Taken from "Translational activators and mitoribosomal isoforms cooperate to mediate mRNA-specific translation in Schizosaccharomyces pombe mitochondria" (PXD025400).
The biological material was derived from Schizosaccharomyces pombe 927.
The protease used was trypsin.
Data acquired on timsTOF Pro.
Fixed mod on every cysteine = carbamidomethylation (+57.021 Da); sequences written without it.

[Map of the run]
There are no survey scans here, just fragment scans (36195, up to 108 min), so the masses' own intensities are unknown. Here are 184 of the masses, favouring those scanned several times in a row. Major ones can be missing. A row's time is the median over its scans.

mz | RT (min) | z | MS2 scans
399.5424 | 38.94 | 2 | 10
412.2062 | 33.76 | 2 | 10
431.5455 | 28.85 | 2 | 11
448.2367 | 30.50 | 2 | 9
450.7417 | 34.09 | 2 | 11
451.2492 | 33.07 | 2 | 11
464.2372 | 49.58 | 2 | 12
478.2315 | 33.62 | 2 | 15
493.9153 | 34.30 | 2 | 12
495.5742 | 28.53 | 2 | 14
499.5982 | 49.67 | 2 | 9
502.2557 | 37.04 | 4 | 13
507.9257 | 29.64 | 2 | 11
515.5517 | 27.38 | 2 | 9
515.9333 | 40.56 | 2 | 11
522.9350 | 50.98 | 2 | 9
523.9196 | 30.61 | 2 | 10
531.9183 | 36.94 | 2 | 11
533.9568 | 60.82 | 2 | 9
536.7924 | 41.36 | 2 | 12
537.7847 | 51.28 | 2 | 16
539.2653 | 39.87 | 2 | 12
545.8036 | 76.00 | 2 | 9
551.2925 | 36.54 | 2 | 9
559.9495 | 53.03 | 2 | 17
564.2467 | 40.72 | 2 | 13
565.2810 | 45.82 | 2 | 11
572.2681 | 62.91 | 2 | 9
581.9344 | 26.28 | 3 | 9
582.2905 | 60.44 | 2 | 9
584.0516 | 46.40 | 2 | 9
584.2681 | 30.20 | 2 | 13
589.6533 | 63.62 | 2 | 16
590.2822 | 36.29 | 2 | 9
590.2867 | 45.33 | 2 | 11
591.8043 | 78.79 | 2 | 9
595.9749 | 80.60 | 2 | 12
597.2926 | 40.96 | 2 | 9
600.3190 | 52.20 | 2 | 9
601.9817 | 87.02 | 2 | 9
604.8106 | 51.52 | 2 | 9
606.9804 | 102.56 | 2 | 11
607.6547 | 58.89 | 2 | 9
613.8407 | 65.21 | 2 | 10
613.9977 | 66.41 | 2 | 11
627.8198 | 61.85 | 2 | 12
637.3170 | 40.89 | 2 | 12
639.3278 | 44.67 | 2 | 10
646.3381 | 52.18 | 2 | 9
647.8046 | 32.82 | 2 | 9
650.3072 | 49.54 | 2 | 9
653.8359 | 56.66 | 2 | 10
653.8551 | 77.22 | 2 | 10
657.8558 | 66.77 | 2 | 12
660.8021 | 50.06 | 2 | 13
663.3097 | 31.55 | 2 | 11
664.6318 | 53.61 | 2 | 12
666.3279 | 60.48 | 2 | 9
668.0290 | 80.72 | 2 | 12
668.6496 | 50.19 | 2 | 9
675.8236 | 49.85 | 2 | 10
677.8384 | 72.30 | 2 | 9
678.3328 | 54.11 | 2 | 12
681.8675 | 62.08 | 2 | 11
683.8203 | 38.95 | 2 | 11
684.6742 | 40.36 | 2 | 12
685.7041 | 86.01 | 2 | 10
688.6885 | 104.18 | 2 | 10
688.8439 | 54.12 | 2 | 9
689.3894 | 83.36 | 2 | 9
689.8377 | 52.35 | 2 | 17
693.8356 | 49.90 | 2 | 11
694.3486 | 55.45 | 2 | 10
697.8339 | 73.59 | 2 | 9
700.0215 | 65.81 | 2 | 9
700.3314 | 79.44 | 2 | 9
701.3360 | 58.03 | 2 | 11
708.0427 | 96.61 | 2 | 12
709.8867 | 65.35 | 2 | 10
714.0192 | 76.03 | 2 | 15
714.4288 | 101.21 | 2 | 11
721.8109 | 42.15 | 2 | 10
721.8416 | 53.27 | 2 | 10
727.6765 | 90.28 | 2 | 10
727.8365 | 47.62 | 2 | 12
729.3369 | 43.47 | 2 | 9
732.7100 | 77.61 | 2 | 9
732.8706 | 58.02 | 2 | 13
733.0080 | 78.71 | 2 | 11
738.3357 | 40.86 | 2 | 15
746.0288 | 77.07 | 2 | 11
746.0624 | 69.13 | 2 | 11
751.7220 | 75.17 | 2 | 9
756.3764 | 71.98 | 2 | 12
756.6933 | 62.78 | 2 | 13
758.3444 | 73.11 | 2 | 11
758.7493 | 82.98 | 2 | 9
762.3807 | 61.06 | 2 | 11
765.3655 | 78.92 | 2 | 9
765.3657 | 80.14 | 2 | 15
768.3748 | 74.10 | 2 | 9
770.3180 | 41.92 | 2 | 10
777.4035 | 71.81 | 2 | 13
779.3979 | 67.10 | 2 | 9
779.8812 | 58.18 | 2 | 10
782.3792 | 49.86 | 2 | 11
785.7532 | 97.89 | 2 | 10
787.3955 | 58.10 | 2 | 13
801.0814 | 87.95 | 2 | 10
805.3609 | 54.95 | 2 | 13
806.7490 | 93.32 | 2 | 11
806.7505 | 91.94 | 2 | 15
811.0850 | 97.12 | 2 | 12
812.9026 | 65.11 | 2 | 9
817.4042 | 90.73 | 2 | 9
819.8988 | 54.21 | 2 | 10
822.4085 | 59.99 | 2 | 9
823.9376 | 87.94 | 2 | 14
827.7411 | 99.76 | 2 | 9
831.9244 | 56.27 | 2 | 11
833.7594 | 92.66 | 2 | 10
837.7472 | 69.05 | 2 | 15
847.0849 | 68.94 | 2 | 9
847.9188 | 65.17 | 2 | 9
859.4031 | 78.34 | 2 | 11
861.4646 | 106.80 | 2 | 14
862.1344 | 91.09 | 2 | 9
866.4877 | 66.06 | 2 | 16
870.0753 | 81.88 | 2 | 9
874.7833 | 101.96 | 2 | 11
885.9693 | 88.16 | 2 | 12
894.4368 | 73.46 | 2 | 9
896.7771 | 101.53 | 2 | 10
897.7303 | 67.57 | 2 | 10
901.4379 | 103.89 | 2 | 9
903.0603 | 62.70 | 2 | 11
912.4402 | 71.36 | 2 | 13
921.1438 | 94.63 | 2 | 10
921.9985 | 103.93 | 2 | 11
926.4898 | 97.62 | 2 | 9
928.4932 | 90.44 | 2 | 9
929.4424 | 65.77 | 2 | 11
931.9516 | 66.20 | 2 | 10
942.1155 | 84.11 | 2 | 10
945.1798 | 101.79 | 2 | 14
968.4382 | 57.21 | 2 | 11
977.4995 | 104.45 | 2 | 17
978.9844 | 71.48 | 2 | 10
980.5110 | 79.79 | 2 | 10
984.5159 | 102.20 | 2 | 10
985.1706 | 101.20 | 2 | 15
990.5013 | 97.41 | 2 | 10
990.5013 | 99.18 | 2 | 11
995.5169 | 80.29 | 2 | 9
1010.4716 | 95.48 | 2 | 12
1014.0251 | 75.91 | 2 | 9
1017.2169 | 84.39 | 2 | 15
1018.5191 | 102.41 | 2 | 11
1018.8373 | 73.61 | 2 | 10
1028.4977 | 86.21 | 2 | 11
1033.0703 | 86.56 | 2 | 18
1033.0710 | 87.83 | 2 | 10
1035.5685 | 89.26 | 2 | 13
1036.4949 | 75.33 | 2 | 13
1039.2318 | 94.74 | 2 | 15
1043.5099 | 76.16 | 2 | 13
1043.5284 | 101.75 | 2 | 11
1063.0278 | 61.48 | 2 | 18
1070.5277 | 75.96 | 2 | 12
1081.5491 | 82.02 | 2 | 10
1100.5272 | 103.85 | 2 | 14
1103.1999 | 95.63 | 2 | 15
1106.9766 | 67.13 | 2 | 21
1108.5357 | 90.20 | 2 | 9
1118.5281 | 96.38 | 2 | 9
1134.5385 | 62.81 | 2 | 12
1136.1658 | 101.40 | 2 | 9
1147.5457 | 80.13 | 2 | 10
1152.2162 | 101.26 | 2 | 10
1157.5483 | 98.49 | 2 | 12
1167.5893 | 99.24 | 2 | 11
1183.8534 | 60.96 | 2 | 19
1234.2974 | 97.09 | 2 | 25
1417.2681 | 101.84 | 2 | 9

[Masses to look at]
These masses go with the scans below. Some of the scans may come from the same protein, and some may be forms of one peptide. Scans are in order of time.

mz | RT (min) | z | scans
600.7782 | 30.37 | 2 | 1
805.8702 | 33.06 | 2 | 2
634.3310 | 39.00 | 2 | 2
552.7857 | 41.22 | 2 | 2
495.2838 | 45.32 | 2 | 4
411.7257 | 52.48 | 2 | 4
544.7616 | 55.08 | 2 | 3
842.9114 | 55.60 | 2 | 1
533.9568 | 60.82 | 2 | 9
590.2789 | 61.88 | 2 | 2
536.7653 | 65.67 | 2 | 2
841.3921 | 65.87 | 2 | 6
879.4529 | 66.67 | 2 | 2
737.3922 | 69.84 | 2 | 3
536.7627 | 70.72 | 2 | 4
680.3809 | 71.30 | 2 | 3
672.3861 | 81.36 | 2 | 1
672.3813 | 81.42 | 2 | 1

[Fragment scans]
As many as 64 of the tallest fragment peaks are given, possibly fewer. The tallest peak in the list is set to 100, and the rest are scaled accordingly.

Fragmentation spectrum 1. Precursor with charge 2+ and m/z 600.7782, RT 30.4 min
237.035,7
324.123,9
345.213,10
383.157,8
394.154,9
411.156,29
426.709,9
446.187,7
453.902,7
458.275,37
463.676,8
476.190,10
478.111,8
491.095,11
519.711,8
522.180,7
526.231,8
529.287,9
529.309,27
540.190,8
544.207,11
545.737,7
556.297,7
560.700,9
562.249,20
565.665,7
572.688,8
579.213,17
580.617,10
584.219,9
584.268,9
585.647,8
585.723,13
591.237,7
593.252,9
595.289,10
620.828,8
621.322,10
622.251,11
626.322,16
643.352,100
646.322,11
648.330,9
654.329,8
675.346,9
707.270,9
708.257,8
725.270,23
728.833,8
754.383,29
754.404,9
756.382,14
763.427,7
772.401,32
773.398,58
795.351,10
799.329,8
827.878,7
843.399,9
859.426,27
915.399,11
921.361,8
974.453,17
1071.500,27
ID: EPDSENAPVSR - confident, 99%
Ion assignments:
| m/z | ion |
|---|---|
| 458.28 | y4 |
| 529.31 | y5 |
| 643.35 | y6 |
| 772.40 | y7 |
| 859.43 | y8 |
| 974.45 | y9 |
| 1071.50 | y10 |
| 626.32 | y6-NH3 |
| 754.38 | y7-H2O |
| 540.19 | b5-H2O |
| 725.27 | b7-H2O |

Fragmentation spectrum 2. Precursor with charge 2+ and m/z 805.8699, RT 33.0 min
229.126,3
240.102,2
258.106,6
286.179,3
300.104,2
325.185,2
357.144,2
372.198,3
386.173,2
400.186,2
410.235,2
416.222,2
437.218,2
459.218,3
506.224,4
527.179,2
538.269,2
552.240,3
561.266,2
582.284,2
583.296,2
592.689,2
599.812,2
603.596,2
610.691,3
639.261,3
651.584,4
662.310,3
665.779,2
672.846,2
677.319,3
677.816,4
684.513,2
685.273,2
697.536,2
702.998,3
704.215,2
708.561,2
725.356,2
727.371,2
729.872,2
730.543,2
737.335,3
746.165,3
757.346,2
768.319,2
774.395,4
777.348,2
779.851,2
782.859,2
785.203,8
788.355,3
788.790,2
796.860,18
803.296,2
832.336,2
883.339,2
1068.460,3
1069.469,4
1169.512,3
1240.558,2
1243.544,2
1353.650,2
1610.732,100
ID: EQIATGKDDDEYAR - confident, 99%
Ion assignments:
| m/z | ion |
|---|---|
| 538.27 | y4 |
| 768.32 | y6 |
| 883.34 | y7 |
| 506.22 | y8(2+) |
| 1068.46 | y9 |
| 1169.51 | y10 |
| 1240.56 | y11 |
| 1353.65 | y12 |
| 677.32 | y12(2+) |
| 258.11 | b2 |
| 229.13 | y2-NH3 |
| 240.10 | b2-H2O |
| 582.28 | b6-H2O |
| 796.86 | precursor-H2O(2+) |
| 1610.73 | precursor |
| 677.82 | y12(2+) 13C |
| 1069.47 | y9 13C |

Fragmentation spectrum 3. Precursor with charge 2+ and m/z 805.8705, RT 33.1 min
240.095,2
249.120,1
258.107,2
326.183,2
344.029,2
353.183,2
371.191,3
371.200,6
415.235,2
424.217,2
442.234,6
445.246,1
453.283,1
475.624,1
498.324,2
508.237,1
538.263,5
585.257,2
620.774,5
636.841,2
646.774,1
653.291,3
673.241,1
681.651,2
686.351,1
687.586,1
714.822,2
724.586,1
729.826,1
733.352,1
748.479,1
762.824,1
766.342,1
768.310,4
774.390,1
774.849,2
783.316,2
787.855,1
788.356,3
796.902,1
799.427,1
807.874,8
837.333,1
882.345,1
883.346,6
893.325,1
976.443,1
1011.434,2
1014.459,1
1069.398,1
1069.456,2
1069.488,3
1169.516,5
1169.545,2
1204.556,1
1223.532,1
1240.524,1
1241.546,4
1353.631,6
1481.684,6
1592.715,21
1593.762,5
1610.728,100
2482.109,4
Same precursor as scan 2 and at about the same time. Shared peaks include that scan's b2, y4, y6, y7, y10 and y12.
ID: EQIATGKDDDEYAR - confident, 99%
Ion assignments:
| m/z | ion |
|---|---|
| 538.26 | y4 |
| 653.29 | y5 |
| 768.31 | y6 |
| 883.35 | y7 |
| 1011.43 | y8 |
| 1169.52 | y10 |
| 585.26 | y10(2+) |
| 1240.52 | y11 |
| 620.77 | y11(2+) |
| 1353.63 | y12 |
| 1481.68 | y13 |
| 258.11 | b2 |
| 371.19 | b3 |
| 442.23 | b4 |
| 1223.53 | y11-NH3 |
| 240.10 | b2-H2O |
| 353.18 | b3-H2O |
| 424.22 | b4-H2O |
| 1610.73 | precursor |

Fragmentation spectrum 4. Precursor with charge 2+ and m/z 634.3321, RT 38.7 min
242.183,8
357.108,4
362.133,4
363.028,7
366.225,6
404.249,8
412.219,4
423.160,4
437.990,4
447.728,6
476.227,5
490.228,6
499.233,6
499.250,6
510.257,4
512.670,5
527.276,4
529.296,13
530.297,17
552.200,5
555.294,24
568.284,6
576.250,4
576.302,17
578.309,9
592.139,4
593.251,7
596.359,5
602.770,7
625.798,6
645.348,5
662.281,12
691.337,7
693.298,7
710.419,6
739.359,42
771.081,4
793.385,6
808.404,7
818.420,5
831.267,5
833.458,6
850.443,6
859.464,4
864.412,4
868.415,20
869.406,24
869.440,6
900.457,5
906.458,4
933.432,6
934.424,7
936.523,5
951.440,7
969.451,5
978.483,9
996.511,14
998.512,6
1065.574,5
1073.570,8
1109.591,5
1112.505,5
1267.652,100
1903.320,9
ID: SALKEYGDSIGK - confident, 99%
Ion assignments:
| m/z | ion |
|---|---|
| 404.25 | y4 |
| 576.30 | y6 |
| 739.36 | y7 |
| 868.42 | y8 |
| 996.51 | y9 |
| 1109.59 | y10 |
| 555.29 | y10(2+) |
| 529.30 | b5 |
| 864.41 | b8 |
| 951.44 | b9 |
| 476.23 | b9(2+) |
| 978.48 | y9-H2O |
| 933.43 | b9-H2O |
| 934.42 | b9-NH3 |
| 1267.65 | precursor |

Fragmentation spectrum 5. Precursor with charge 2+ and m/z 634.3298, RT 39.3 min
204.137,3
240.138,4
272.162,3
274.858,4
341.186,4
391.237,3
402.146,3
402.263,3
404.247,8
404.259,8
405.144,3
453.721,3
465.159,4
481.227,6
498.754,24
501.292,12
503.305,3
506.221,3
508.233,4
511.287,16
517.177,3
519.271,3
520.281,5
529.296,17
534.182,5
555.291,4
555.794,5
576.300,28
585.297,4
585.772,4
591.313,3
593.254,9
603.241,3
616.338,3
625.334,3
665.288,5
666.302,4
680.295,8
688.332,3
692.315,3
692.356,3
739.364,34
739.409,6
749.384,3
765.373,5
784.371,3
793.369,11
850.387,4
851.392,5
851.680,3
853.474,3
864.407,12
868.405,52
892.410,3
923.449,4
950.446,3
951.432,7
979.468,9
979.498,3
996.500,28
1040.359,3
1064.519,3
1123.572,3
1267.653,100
Same precursor as scan 4. The peaks in common include that scan's b8, b9, y4, y6, y7, y8, y9 and y10(2+).
ID: SALKEYGDSIGK - confident, 99%
Ion assignments:
| m/z | ion |
|---|---|
| 204.14 | y2 |
| 404.25 | y4 |
| 519.27 | y5 |
| 576.30 | y6 |
| 739.36 | y7 |
| 868.41 | y8 |
| 996.50 | y9 |
| 498.75 | y9(2+) |
| 555.29 | y10(2+) |
| 272.16 | b3 |
| 529.30 | b5 |
| 692.36 | b6 |
| 749.38 | b7 |
| 864.41 | b8 |
| 951.43 | b9 |
| 1064.52 | b10 |
| 850.39 | y8-H2O |
| 851.39 | y8-NH3 |
| 979.47 | y9-NH3 |
| 511.29 | b5-H2O |
| 923.45 | a9 |
| 625.33 | precursor-H2O(2+) |
| 1267.65 | precursor |
| 465.16 | int EYGD |
| 555.79 | y10(2+) 13C |

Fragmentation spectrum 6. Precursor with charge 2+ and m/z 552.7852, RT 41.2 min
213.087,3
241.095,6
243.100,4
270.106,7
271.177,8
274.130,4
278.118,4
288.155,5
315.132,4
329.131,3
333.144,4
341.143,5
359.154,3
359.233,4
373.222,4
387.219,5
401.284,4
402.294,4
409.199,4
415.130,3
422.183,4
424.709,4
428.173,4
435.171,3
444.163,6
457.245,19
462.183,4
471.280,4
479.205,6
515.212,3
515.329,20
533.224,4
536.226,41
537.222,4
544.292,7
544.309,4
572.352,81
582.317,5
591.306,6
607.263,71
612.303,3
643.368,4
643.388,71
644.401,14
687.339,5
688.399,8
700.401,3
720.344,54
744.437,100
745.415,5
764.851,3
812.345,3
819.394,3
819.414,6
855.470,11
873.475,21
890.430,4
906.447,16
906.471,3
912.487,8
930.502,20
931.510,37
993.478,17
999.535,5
ID: SSGETAGNILR - confident, 99%
Ion assignments:
| m/z | ion |
|---|---|
| 401.28 | y3 |
| 515.33 | y4 |
| 572.35 | y5 |
| 643.39 | y6 |
| 744.44 | y7 |
| 873.48 | y8 |
| 930.50 | y9 |
| 462.18 | b5 |
| 533.22 | b6 |
| 271.18 | y2-NH3 |
| 855.47 | y8-H2O |
| 912.49 | y9-H2O |
| 457.25 | y9-NH3(2+) |
| 999.54 | y10-H2O |
| 515.21 | b6-H2O |
| 359.15 | int GETA |
Probably mixed in: ISSVLAGGSCR (2+, m/z 553.78): b3 288.16, y3 422.18, y4 479.21, y5 536.23, y6 607.26, y7 720.34, y8 819.41, y9 906.45, y10 993.48

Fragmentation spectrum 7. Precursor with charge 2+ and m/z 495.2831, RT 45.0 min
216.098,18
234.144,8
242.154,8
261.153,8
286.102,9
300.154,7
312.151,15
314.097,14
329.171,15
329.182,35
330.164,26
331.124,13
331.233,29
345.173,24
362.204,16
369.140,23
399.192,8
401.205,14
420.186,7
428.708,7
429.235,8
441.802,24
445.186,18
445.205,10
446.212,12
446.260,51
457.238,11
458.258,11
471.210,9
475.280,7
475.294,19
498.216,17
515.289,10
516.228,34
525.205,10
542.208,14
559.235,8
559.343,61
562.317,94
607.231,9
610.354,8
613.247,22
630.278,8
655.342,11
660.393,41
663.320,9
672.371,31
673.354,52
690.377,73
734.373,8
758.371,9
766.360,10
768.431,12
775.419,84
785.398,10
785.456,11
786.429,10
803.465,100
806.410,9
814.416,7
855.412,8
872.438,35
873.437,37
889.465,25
ID: SVLQSIQSK - confident, 99%
Ion assignments:
| m/z | ion |
|---|---|
| 234.14 | y2 |
| 362.20 | y3 |
| 475.29 | y4 |
| 562.32 | y5 |
| 690.38 | y6 |
| 803.47 | y7 |
| 515.29 | b5 |
| 345.17 | y3-NH3 |
| 458.26 | y4-NH3 |
| 672.37 | y6-H2O |
| 673.35 | y6-NH3 |
| 785.46 | y7-H2O |
| 786.43 | y7-NH3 |
| 610.35 | b6-H2O |
| 329.18 | int LQS |
| 457.24 | int QSIQ |
Probably mixed in: TNDTLDAIK (2+, m/z 495.76): b2 216.10, b3 331.12, y3 331.23, y4 446.26, y5 559.34, y6 660.39, y7 775.42, y8 889.47

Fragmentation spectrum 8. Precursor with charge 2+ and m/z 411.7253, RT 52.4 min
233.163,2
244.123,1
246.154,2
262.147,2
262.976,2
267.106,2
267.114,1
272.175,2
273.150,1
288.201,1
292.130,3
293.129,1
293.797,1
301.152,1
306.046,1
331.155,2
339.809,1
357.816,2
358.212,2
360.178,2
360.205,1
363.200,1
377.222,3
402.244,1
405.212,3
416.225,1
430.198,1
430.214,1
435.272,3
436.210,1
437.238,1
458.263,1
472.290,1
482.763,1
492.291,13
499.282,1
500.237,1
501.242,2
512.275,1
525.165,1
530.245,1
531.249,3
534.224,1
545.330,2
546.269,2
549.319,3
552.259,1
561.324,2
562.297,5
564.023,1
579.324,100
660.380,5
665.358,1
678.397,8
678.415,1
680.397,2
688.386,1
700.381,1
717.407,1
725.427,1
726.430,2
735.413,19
ID: SGVSGFLR - confident, 99%
Ion assignments:
| m/z | ion |
|---|---|
| 288.20 | y2 |
| 435.27 | y3 |
| 492.29 | y4 |
| 579.32 | y5 |
| 678.40 | y6 |
| 735.41 | y7 |
| 331.16 | b4 |
| 561.32 | y5-H2O |
| 562.30 | y5-NH3 |
| 660.38 | y6-H2O |
| 717.41 | y7-H2O |
| 292.13 | int SGF |
| 301.15 | int GVSG |
| 405.21 | int SGFL |

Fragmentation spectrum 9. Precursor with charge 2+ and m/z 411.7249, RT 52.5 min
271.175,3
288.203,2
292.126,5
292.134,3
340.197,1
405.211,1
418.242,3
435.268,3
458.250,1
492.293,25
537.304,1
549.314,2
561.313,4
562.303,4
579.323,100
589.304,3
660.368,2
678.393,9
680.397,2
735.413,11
Same precursor as scan 8 and at about the same time. Recurring here: that scan's y2, y3, y4, y5, y6 and y7.
ID: SGVSGFLR - confident, 99%
Ion assignments:
| m/z | ion |
|---|---|
| 288.20 | y2 |
| 435.27 | y3 |
| 492.29 | y4 |
| 579.32 | y5 |
| 678.39 | y6 |
| 735.41 | y7 |
| 271.18 | y2-NH3 |
| 418.24 | y3-NH3 |
| 561.31 | y5-H2O |
| 562.30 | y5-NH3 |
| 405.21 | int SGFL |

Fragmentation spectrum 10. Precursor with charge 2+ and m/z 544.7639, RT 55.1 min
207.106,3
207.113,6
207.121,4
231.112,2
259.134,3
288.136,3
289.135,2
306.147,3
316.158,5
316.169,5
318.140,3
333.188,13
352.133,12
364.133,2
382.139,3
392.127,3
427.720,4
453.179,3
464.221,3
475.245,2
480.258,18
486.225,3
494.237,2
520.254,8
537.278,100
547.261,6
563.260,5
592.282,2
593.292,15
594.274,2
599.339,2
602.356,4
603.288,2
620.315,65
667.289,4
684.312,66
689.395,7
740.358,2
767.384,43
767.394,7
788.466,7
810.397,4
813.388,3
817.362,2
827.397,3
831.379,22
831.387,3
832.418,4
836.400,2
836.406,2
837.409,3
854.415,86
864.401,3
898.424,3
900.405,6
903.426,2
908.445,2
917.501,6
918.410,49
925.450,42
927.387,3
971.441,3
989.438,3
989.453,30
ID: VASFM[Oxidation]GFGTR - confident, 99%
Ion assignments:
| m/z | ion |
|---|---|
| 333.19 | y3 |
| 480.26 | y4 |
| 537.28 | y5 |
| 684.31 | y6 |
| 831.38 | y7 |
| 918.41 | y8 |
| 989.45 | y9 |
| 316.16 | y3-NH3 |
| 520.25 | y5-NH3 |
| 620.32 | y6-CH4SO |
| 667.29 | y6-NH3 |
| 767.38 | y7-CH4SO |
| 854.42 | y8-CH4SO |
| 900.41 | y8-H2O |
| 925.45 | y9-CH4SO |
| 971.44 | y9-H2O |
| 486.23 | y9-H2O(2+) |
| 288.14 | int ASF-H2O |
| 306.15 | int ASF |
| 352.13 | int FM[Oxidation]G |
| 453.18 | int ASFM[Oxidation] |

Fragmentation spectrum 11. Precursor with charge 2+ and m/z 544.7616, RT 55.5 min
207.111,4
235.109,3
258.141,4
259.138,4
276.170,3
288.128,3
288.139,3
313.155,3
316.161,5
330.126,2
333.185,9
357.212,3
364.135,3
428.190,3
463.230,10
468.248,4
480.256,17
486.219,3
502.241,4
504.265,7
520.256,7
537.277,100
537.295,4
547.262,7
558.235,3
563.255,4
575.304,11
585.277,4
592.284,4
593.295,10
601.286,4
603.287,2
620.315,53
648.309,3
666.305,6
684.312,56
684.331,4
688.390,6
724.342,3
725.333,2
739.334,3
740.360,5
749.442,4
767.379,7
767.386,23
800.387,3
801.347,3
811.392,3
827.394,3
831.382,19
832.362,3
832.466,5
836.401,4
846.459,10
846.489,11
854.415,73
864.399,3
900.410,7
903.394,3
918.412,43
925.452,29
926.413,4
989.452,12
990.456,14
The same precursor as scan 10 and at about the same time. Shared peaks include that scan's y3, y4, y5, y6, y7, y8 and y9.
ID: VASFM[Oxidation]GFGTR - confident, 99%
Ion assignments:
| m/z | ion |
|---|---|
| 276.17 | y2 |
| 333.19 | y3 |
| 480.26 | y4 |
| 537.28 | y5 |
| 684.31 | y6 |
| 831.38 | y7 |
| 918.41 | y8 |
| 989.45 | y9 |
| 258.14 | b3 |
| 259.14 | y2-NH3 |
| 316.16 | y3-NH3 |
| 463.23 | y4-NH3 |
| 520.26 | y5-NH3 |
| 620.32 | y6-CH4SO |
| 666.31 | y6-H2O |
| 767.38 | y7-CH4SO |
| 854.42 | y8-CH4SO |
| 900.41 | y8-H2O |
| 925.45 | y9-CH4SO |
| 486.22 | y9-H2O(2+) |
| 207.11 | int SF-CO |
| 235.11 | int SF |
| 990.46 | y9 13C |

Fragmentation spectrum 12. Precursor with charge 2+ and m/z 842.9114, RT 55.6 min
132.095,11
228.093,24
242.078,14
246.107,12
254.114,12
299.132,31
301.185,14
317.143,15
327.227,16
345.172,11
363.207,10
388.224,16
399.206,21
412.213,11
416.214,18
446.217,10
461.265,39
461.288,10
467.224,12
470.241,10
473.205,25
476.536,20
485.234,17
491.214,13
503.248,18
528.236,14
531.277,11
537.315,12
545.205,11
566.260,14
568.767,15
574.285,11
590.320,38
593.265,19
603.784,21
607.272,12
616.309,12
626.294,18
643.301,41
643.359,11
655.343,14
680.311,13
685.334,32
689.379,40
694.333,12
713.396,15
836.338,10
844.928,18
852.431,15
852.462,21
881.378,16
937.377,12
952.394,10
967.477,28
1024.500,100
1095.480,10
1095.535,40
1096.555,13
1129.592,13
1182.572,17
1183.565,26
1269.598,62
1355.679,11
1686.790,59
ID: ASSAVSSAGDYVETNVK - confident, 99%
Ion assignments:
| m/z | ion |
|---|---|
| 461.27 | y4 |
| 590.32 | y5 |
| 689.38 | y6 |
| 852.43 | y7 |
| 967.48 | y8 |
| 1024.50 | y9 |
| 1095.54 | y10 |
| 1182.57 | y11 |
| 1269.60 | y12 |
| 246.11 | b3 |
| 317.14 | b4 |
| 416.21 | b5 |
| 503.25 | b6 |
| 1095.48 | b12 |
| 626.29 | y12-H2O(2+) |
| 299.13 | b4-H2O |
| 485.23 | b6-H2O |
| 643.30 | b8-H2O |

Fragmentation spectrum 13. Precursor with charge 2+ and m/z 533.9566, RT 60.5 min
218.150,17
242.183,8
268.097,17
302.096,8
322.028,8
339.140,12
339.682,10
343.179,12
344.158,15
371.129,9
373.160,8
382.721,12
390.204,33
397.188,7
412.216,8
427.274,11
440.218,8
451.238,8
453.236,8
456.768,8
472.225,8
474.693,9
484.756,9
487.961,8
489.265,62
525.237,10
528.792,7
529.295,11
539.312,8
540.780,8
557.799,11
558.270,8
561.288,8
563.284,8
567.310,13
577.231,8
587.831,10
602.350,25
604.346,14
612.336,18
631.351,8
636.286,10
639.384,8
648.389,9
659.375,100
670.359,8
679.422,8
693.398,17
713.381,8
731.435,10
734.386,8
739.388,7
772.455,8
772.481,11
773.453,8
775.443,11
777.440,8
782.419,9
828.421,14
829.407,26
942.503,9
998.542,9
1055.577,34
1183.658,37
ID: no peptide assigned

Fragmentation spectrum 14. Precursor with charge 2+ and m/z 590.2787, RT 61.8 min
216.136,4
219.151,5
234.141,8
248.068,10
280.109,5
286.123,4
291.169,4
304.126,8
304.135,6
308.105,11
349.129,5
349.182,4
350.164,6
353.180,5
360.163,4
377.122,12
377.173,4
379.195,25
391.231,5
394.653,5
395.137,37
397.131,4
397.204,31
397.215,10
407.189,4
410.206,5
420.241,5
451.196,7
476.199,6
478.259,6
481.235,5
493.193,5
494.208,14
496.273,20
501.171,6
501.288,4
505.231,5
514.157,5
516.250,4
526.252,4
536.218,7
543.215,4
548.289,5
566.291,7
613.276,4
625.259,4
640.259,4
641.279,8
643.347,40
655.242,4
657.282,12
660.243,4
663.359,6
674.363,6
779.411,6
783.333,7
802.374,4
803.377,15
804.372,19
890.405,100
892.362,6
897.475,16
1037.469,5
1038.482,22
ID: AAFSCFVYSK - confident, 99%
Ion assignments:
| m/z | ion |
|---|---|
| 234.14 | y2 |
| 397.20 | y3 |
| 496.27 | y4 |
| 643.35 | y5 |
| 803.38 | y6 |
| 890.41 | y7 |
| 1037.47 | y8 |
| 377.17 | b4 |
| 783.33 | b7 |
| 216.14 | y2-H2O |
| 379.20 | y3-H2O |
| 478.26 | y4-H2O |
| 349.18 | a4 |
| 377.12 | int FSC-H2O |
| 395.14 | int FSC |
| 410.21 | int FVY |
| 494.21 | int SCFV |

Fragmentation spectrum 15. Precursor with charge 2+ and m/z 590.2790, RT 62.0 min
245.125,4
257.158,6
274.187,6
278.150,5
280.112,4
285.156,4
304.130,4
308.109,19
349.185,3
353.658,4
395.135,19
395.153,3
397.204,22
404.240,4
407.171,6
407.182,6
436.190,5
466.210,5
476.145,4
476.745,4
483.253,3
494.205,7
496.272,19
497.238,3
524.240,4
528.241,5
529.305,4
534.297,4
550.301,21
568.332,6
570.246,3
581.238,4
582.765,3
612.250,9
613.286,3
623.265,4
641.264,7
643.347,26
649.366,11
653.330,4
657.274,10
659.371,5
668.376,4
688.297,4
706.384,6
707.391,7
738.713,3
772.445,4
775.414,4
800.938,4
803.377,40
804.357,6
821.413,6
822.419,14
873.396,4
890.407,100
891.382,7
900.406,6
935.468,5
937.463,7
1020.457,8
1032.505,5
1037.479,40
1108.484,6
Same precursor as scan 14 and at about the same time. The peaks in common include that scan's y3, y4, y5, y6, y7 and y8.
ID: AAFSCFVYSK - confident, 99%
Ion assignments:
| m/z | ion |
|---|---|
| 397.20 | y3 |
| 496.27 | y4 |
| 643.35 | y5 |
| 803.38 | y6 |
| 890.41 | y7 |
| 1037.48 | y8 |
| 873.40 | y7-NH3 |
| 1020.46 | y8-NH3 |
| 280.11 | int CF-CO |
| 308.11 | int CF |
| 494.21 | int SCFV |
| 497.24 | int FVYS |

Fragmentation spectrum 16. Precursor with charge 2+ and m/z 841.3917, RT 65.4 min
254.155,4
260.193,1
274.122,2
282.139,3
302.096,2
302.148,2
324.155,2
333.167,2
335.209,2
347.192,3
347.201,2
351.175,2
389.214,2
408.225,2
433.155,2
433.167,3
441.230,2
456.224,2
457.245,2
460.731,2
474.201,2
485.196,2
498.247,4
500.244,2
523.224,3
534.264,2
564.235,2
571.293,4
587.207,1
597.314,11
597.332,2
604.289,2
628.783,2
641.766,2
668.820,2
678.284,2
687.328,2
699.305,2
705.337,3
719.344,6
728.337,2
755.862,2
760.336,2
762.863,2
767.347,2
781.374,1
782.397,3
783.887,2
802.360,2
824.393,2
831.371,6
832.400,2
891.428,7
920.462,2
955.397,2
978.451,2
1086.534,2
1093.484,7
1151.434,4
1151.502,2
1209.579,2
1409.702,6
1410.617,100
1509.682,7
ID: ATVPGYDSWSNEDLK - confident, 99%
Ion assignments:
| m/z | ion |
|---|---|
| 260.19 | y2 |
| 705.34 | y6 |
| 891.43 | y7 |
| 978.45 | y8 |
| 1093.48 | y9 |
| 628.78 | y10(2+) |
| 1410.62 | y12 |
| 1509.68 | y13 |
| 687.33 | y6-H2O |
| 254.16 | b3-H2O |
| 408.23 | b5-H2O |
| 571.29 | b6-H2O |
| 832.40 | precursor-H2O(2+) |

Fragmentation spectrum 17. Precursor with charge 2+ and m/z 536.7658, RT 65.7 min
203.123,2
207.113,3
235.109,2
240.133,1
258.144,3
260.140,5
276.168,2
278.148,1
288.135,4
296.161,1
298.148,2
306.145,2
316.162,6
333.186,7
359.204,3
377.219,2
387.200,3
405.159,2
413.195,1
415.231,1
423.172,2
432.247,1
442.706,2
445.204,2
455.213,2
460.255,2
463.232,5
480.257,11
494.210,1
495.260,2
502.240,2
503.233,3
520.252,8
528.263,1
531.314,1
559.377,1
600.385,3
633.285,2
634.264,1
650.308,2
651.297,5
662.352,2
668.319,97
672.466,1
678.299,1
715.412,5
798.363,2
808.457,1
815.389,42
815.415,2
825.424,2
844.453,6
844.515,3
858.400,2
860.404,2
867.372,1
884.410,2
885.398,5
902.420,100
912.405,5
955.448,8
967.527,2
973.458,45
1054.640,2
Against scan 11, this peptide measures about 15.99 Da lighter. Recurring here: that scan's b3, y2, y3 and y4. Moved by the same mass: that scan's y6 to 668.32, y7 to 815.39, y8 to 902.42, y9 to 973.46.
ID: VASFMGFGTR - confident, 99%
Ion assignments:
| m/z | ion |
|---|---|
| 276.17 | y2 |
| 333.19 | y3 |
| 480.26 | y4 |
| 668.32 | y6 |
| 815.39 | y7 |
| 902.42 | y8 |
| 973.46 | y9 |
| 258.14 | b3 |
| 316.16 | y3-NH3 |
| 463.23 | y4-NH3 |
| 520.25 | y5-NH3 |
| 260.14 | y5-H2O(2+) |
| 650.31 | y6-H2O |
| 651.30 | y6-NH3 |
| 798.36 | y7-NH3 |
| 884.41 | y8-H2O |
| 885.40 | y8-NH3 |
| 442.71 | y8-H2O(2+) |
| 955.45 | y9-H2O |
| 240.13 | b3-H2O |
| 387.20 | b4-H2O |
| 207.11 | int SF-CO |
| 235.11 | int SF |
| 288.14 | int ASF-H2O |
| 306.15 | int ASF |
| 423.17 | int SFMG |

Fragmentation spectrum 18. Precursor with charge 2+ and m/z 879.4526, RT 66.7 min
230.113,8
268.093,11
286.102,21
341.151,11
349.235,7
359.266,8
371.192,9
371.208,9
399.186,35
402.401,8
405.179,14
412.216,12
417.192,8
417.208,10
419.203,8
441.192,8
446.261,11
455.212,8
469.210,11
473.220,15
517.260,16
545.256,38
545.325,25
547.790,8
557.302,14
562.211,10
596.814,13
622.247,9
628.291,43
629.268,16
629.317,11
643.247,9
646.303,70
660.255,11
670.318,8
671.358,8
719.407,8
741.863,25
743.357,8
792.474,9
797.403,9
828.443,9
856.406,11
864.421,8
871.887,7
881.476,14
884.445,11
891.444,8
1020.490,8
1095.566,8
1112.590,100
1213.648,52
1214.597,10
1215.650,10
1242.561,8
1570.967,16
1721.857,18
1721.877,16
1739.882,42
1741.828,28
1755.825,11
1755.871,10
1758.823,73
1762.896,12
ID: DTSLQTPENQVVEGIK - probable, 90%
Ion assignments:
| m/z | ion |
|---|---|
| 446.26 | y4 |
| 545.33 | y5 |
| 1112.59 | y10 |
| 1213.65 | y11 |
| 671.36 | y12(2+) |
| 417.19 | b4 |
| 545.26 | b5 |
| 646.30 | b6 |
| 743.36 | b7 |
| 1095.57 | y10-NH3 |
| 547.79 | y10-H2O(2+) |
| 286.10 | b3-H2O |
| 399.19 | b4-H2O |
| 628.29 | b6-H2O |
| 629.27 | b6-NH3 |
| 517.26 | a5 |
| 230.11 | int QT |

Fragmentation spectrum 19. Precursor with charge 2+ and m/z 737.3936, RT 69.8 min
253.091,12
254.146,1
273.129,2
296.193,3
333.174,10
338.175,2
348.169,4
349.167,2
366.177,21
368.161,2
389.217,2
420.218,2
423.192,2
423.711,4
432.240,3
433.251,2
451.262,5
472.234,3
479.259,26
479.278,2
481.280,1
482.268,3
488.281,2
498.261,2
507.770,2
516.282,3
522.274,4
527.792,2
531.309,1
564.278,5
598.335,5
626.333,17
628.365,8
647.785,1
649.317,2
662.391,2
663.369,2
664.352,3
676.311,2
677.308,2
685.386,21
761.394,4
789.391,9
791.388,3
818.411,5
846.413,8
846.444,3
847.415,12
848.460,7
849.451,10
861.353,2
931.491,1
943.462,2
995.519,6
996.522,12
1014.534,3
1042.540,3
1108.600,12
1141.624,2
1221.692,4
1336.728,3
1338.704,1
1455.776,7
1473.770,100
ID: HDILFYGPVVADK - confident, 99%
Ion assignments:
| m/z | ion |
|---|---|
| 333.17 | y3 |
| 432.24 | y4 |
| 531.31 | y5 |
| 628.37 | y6 |
| 685.39 | y7 |
| 848.46 | y8 |
| 995.52 | y9 |
| 498.26 | y9(2+) |
| 1108.60 | y10 |
| 1221.69 | y11 |
| 1336.73 | y12 |
| 253.09 | b2 |
| 366.18 | b3 |
| 479.26 | b4 |
| 626.33 | b5 |
| 789.39 | b6 |
| 846.41 | b7 |
| 423.71 | b7(2+) |
| 943.46 | b8 |
| 472.23 | b8(2+) |
| 1042.54 | b9 |
| 1141.62 | b10 |
| 348.17 | b3-H2O |
| 451.26 | a4 |
| 598.34 | a5 |
| 761.39 | a6 |
| 1014.53 | a9 |
| 1473.77 | precursor |
| 368.16 | int FYG |

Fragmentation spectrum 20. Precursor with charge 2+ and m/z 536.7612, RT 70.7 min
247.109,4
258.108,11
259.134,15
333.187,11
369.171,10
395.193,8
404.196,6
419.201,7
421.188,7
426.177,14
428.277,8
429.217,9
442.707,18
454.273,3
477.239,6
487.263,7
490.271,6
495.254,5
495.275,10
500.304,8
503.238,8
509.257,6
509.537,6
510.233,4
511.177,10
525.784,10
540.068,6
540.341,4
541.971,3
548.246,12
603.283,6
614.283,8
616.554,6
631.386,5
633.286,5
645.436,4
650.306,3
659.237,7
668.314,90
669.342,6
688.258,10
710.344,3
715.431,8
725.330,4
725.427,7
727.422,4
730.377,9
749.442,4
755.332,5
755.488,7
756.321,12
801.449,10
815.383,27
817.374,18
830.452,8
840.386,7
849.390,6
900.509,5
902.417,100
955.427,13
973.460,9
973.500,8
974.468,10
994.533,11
The same precursor as scan 17, but 5 min later. Recurring here: scan 17's y3, y6, y7, y8 and y9.
ID: VASFMGFGTR - confident, 99%
Ion assignments:
| m/z | ion |
|---|---|
| 333.19 | y3 |
| 668.31 | y6 |
| 815.38 | y7 |
| 902.42 | y8 |
| 973.46 | y9 |
| 650.31 | y6-H2O |
| 442.71 | y8-H2O(2+) |
| 974.47 | y9 13C |

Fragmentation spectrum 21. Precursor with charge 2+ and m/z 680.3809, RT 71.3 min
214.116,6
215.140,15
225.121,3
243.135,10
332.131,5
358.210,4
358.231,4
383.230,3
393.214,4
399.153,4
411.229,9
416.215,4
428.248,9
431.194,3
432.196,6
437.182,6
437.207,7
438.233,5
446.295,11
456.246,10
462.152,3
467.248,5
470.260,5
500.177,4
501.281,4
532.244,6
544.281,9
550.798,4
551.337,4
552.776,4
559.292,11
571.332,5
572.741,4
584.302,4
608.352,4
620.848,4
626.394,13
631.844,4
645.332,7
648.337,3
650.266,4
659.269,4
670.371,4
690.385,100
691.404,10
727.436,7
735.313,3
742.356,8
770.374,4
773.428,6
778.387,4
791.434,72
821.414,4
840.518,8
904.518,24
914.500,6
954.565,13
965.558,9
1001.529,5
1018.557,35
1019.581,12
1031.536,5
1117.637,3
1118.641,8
ID: EIVNLTPM[Oxidation]SVIK - confident, 99%
Ion assignments:
| m/z | ion |
|---|---|
| 446.30 | y4 |
| 690.39 | y6 |
| 791.43 | y7 |
| 904.52 | y8 |
| 1018.56 | y9 |
| 1117.64 | y10 |
| 243.14 | b2 |
| 456.25 | b4 |
| 670.37 | b6 |
| 727.44 | y7-CH4SO |
| 773.43 | y7-H2O |
| 840.52 | y8-CH4SO |
| 954.57 | y9-CH4SO |
| 1001.53 | y9-NH3 |
| 550.80 | y10-NH3(2+) |
| 225.12 | b2-H2O |
| 438.23 | b4-H2O |
| 215.14 | a2 |
| 428.25 | a4 |
| 431.19 | int PM[Oxidation]SV |
| 544.28 | int PM[Oxidation]SVI |

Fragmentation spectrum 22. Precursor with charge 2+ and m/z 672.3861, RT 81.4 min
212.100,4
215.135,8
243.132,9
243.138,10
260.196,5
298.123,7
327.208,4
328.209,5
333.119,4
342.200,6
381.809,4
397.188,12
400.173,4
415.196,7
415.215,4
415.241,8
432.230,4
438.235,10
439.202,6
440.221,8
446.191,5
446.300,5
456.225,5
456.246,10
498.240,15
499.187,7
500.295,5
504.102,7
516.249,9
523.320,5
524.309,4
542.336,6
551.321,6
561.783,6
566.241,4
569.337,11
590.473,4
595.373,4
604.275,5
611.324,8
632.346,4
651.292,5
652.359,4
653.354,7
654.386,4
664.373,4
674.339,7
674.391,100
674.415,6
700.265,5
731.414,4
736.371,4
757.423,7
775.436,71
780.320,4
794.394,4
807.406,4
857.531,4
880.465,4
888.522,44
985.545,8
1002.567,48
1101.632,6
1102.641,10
Relative to scan 21, this peptide measures about 15.99 Da lighter. The peaks in common include that scan's b2, b4 and y4. Moved by the same mass: scan 21's y6 to 674.39, y7 to 775.44, y8 to 888.52, y9 to 1002.57, y10 to 1101.63.
ID: EIVNLTPMSVIK - confident, 99%
Ion assignments:
| m/z | ion |
|---|---|
| 260.20 | y2 |
| 446.30 | y4 |
| 674.39 | y6 |
| 775.44 | y7 |
| 888.52 | y8 |
| 1002.57 | y9 |
| 1101.63 | y10 |
| 551.32 | y10(2+) |
| 243.13 | b2 |
| 342.20 | b3 |
| 456.25 | b4 |
| 569.34 | b5 |
| 757.42 | y7-H2O |
| 985.55 | y9-NH3 |
| 438.24 | b4-H2O |
| 652.36 | b6-H2O |
| 653.35 | b6-NH3 |
| 880.47 | b8-H2O |
| 215.14 | a2 |

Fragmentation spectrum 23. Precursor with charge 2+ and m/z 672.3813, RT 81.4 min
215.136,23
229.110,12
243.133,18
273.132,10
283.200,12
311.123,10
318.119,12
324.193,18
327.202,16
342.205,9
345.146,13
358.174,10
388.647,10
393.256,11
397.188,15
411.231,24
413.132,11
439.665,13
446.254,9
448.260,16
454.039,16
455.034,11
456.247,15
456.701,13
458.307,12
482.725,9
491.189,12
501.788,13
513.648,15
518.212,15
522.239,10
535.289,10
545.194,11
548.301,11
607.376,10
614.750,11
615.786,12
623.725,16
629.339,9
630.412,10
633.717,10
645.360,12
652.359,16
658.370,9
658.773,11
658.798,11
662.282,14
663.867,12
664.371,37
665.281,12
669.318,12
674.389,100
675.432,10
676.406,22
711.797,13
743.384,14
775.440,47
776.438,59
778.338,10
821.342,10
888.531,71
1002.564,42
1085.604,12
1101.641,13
The same precursor as scan 22 and at about the same time. Recurring here: that scan's b2, b3, b4, y6, y7, y8, y9 and y10.
ID: EIVNLTPMSVIK - probable, 90%
Ion assignments:
| m/z | ion |
|---|---|
| 674.39 | y6 |
| 775.44 | y7 |
| 888.53 | y8 |
| 1002.56 | y9 |
| 501.79 | y9(2+) |
| 1101.64 | y10 |
| 243.13 | b2 |
| 342.21 | b3 |
| 456.25 | b4 |
| 324.19 | b3-H2O |
| 652.36 | b6-H2O |
| 215.14 | a2 |
| 663.87 | precursor-NH3(2+) |
| 327.20 | int IVN |

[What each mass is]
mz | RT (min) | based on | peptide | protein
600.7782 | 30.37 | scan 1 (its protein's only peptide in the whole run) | EPDSENAPVSR | SPAC22F8.04 (rests on one peptide)
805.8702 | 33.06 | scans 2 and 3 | EQIATGKDDDEYAR | mia40
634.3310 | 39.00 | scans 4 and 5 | SALKEYGDSIGK | ish1
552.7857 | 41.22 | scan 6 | SSGETAGNILR | mia40
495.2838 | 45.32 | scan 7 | SVLQSIQSK | ish1
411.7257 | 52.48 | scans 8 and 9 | SGVSGFLR | ish1
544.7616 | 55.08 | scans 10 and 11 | VASFM[Oxidation]GFGTR | ish1
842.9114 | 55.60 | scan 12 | ASSAVSSAGDYVETNVK | ish1
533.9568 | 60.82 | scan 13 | no label | -
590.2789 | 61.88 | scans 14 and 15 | AAFSCFVYSK | mia40
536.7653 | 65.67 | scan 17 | VASFMGFGTR | ish1
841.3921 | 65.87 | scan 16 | ATVPGYDSWSNEDLK | ish1
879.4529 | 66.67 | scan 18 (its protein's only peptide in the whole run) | DTSLQTPENQVVEGIK | SPBC9B6.11c (rests on one peptide)
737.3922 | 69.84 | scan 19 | HDILFYGPVVADK | ish1
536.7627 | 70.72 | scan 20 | VASFMGFGTR | ish1
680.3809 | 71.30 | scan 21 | EIVNLTPM[Oxidation]SVIK | mia40
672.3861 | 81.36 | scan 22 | EIVNLTPMSVIK | mia40
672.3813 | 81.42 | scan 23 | EIVNLTPMSVIK | mia40

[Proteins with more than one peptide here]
- Scans 2, 3, 6, 14, 15, 21, 22 and 23: 4 peptides of Mitochondrial intermembrane space import and assembly protein 40 (mia40, P87059). These scans cover residues 149-173, 216-225 and 300-311 of its 313 residues.
- Scans 4, 5, 7, 8, 9, 10, 11, 12, 16, 17, 19 and 20: 7 peptides of Stress response protein ish1 (ish1, Q9Y7X6). These scans cover residues 556-564, 568-594, 608-620, 623-630, 632-641 and 662-678 of its 684 residues.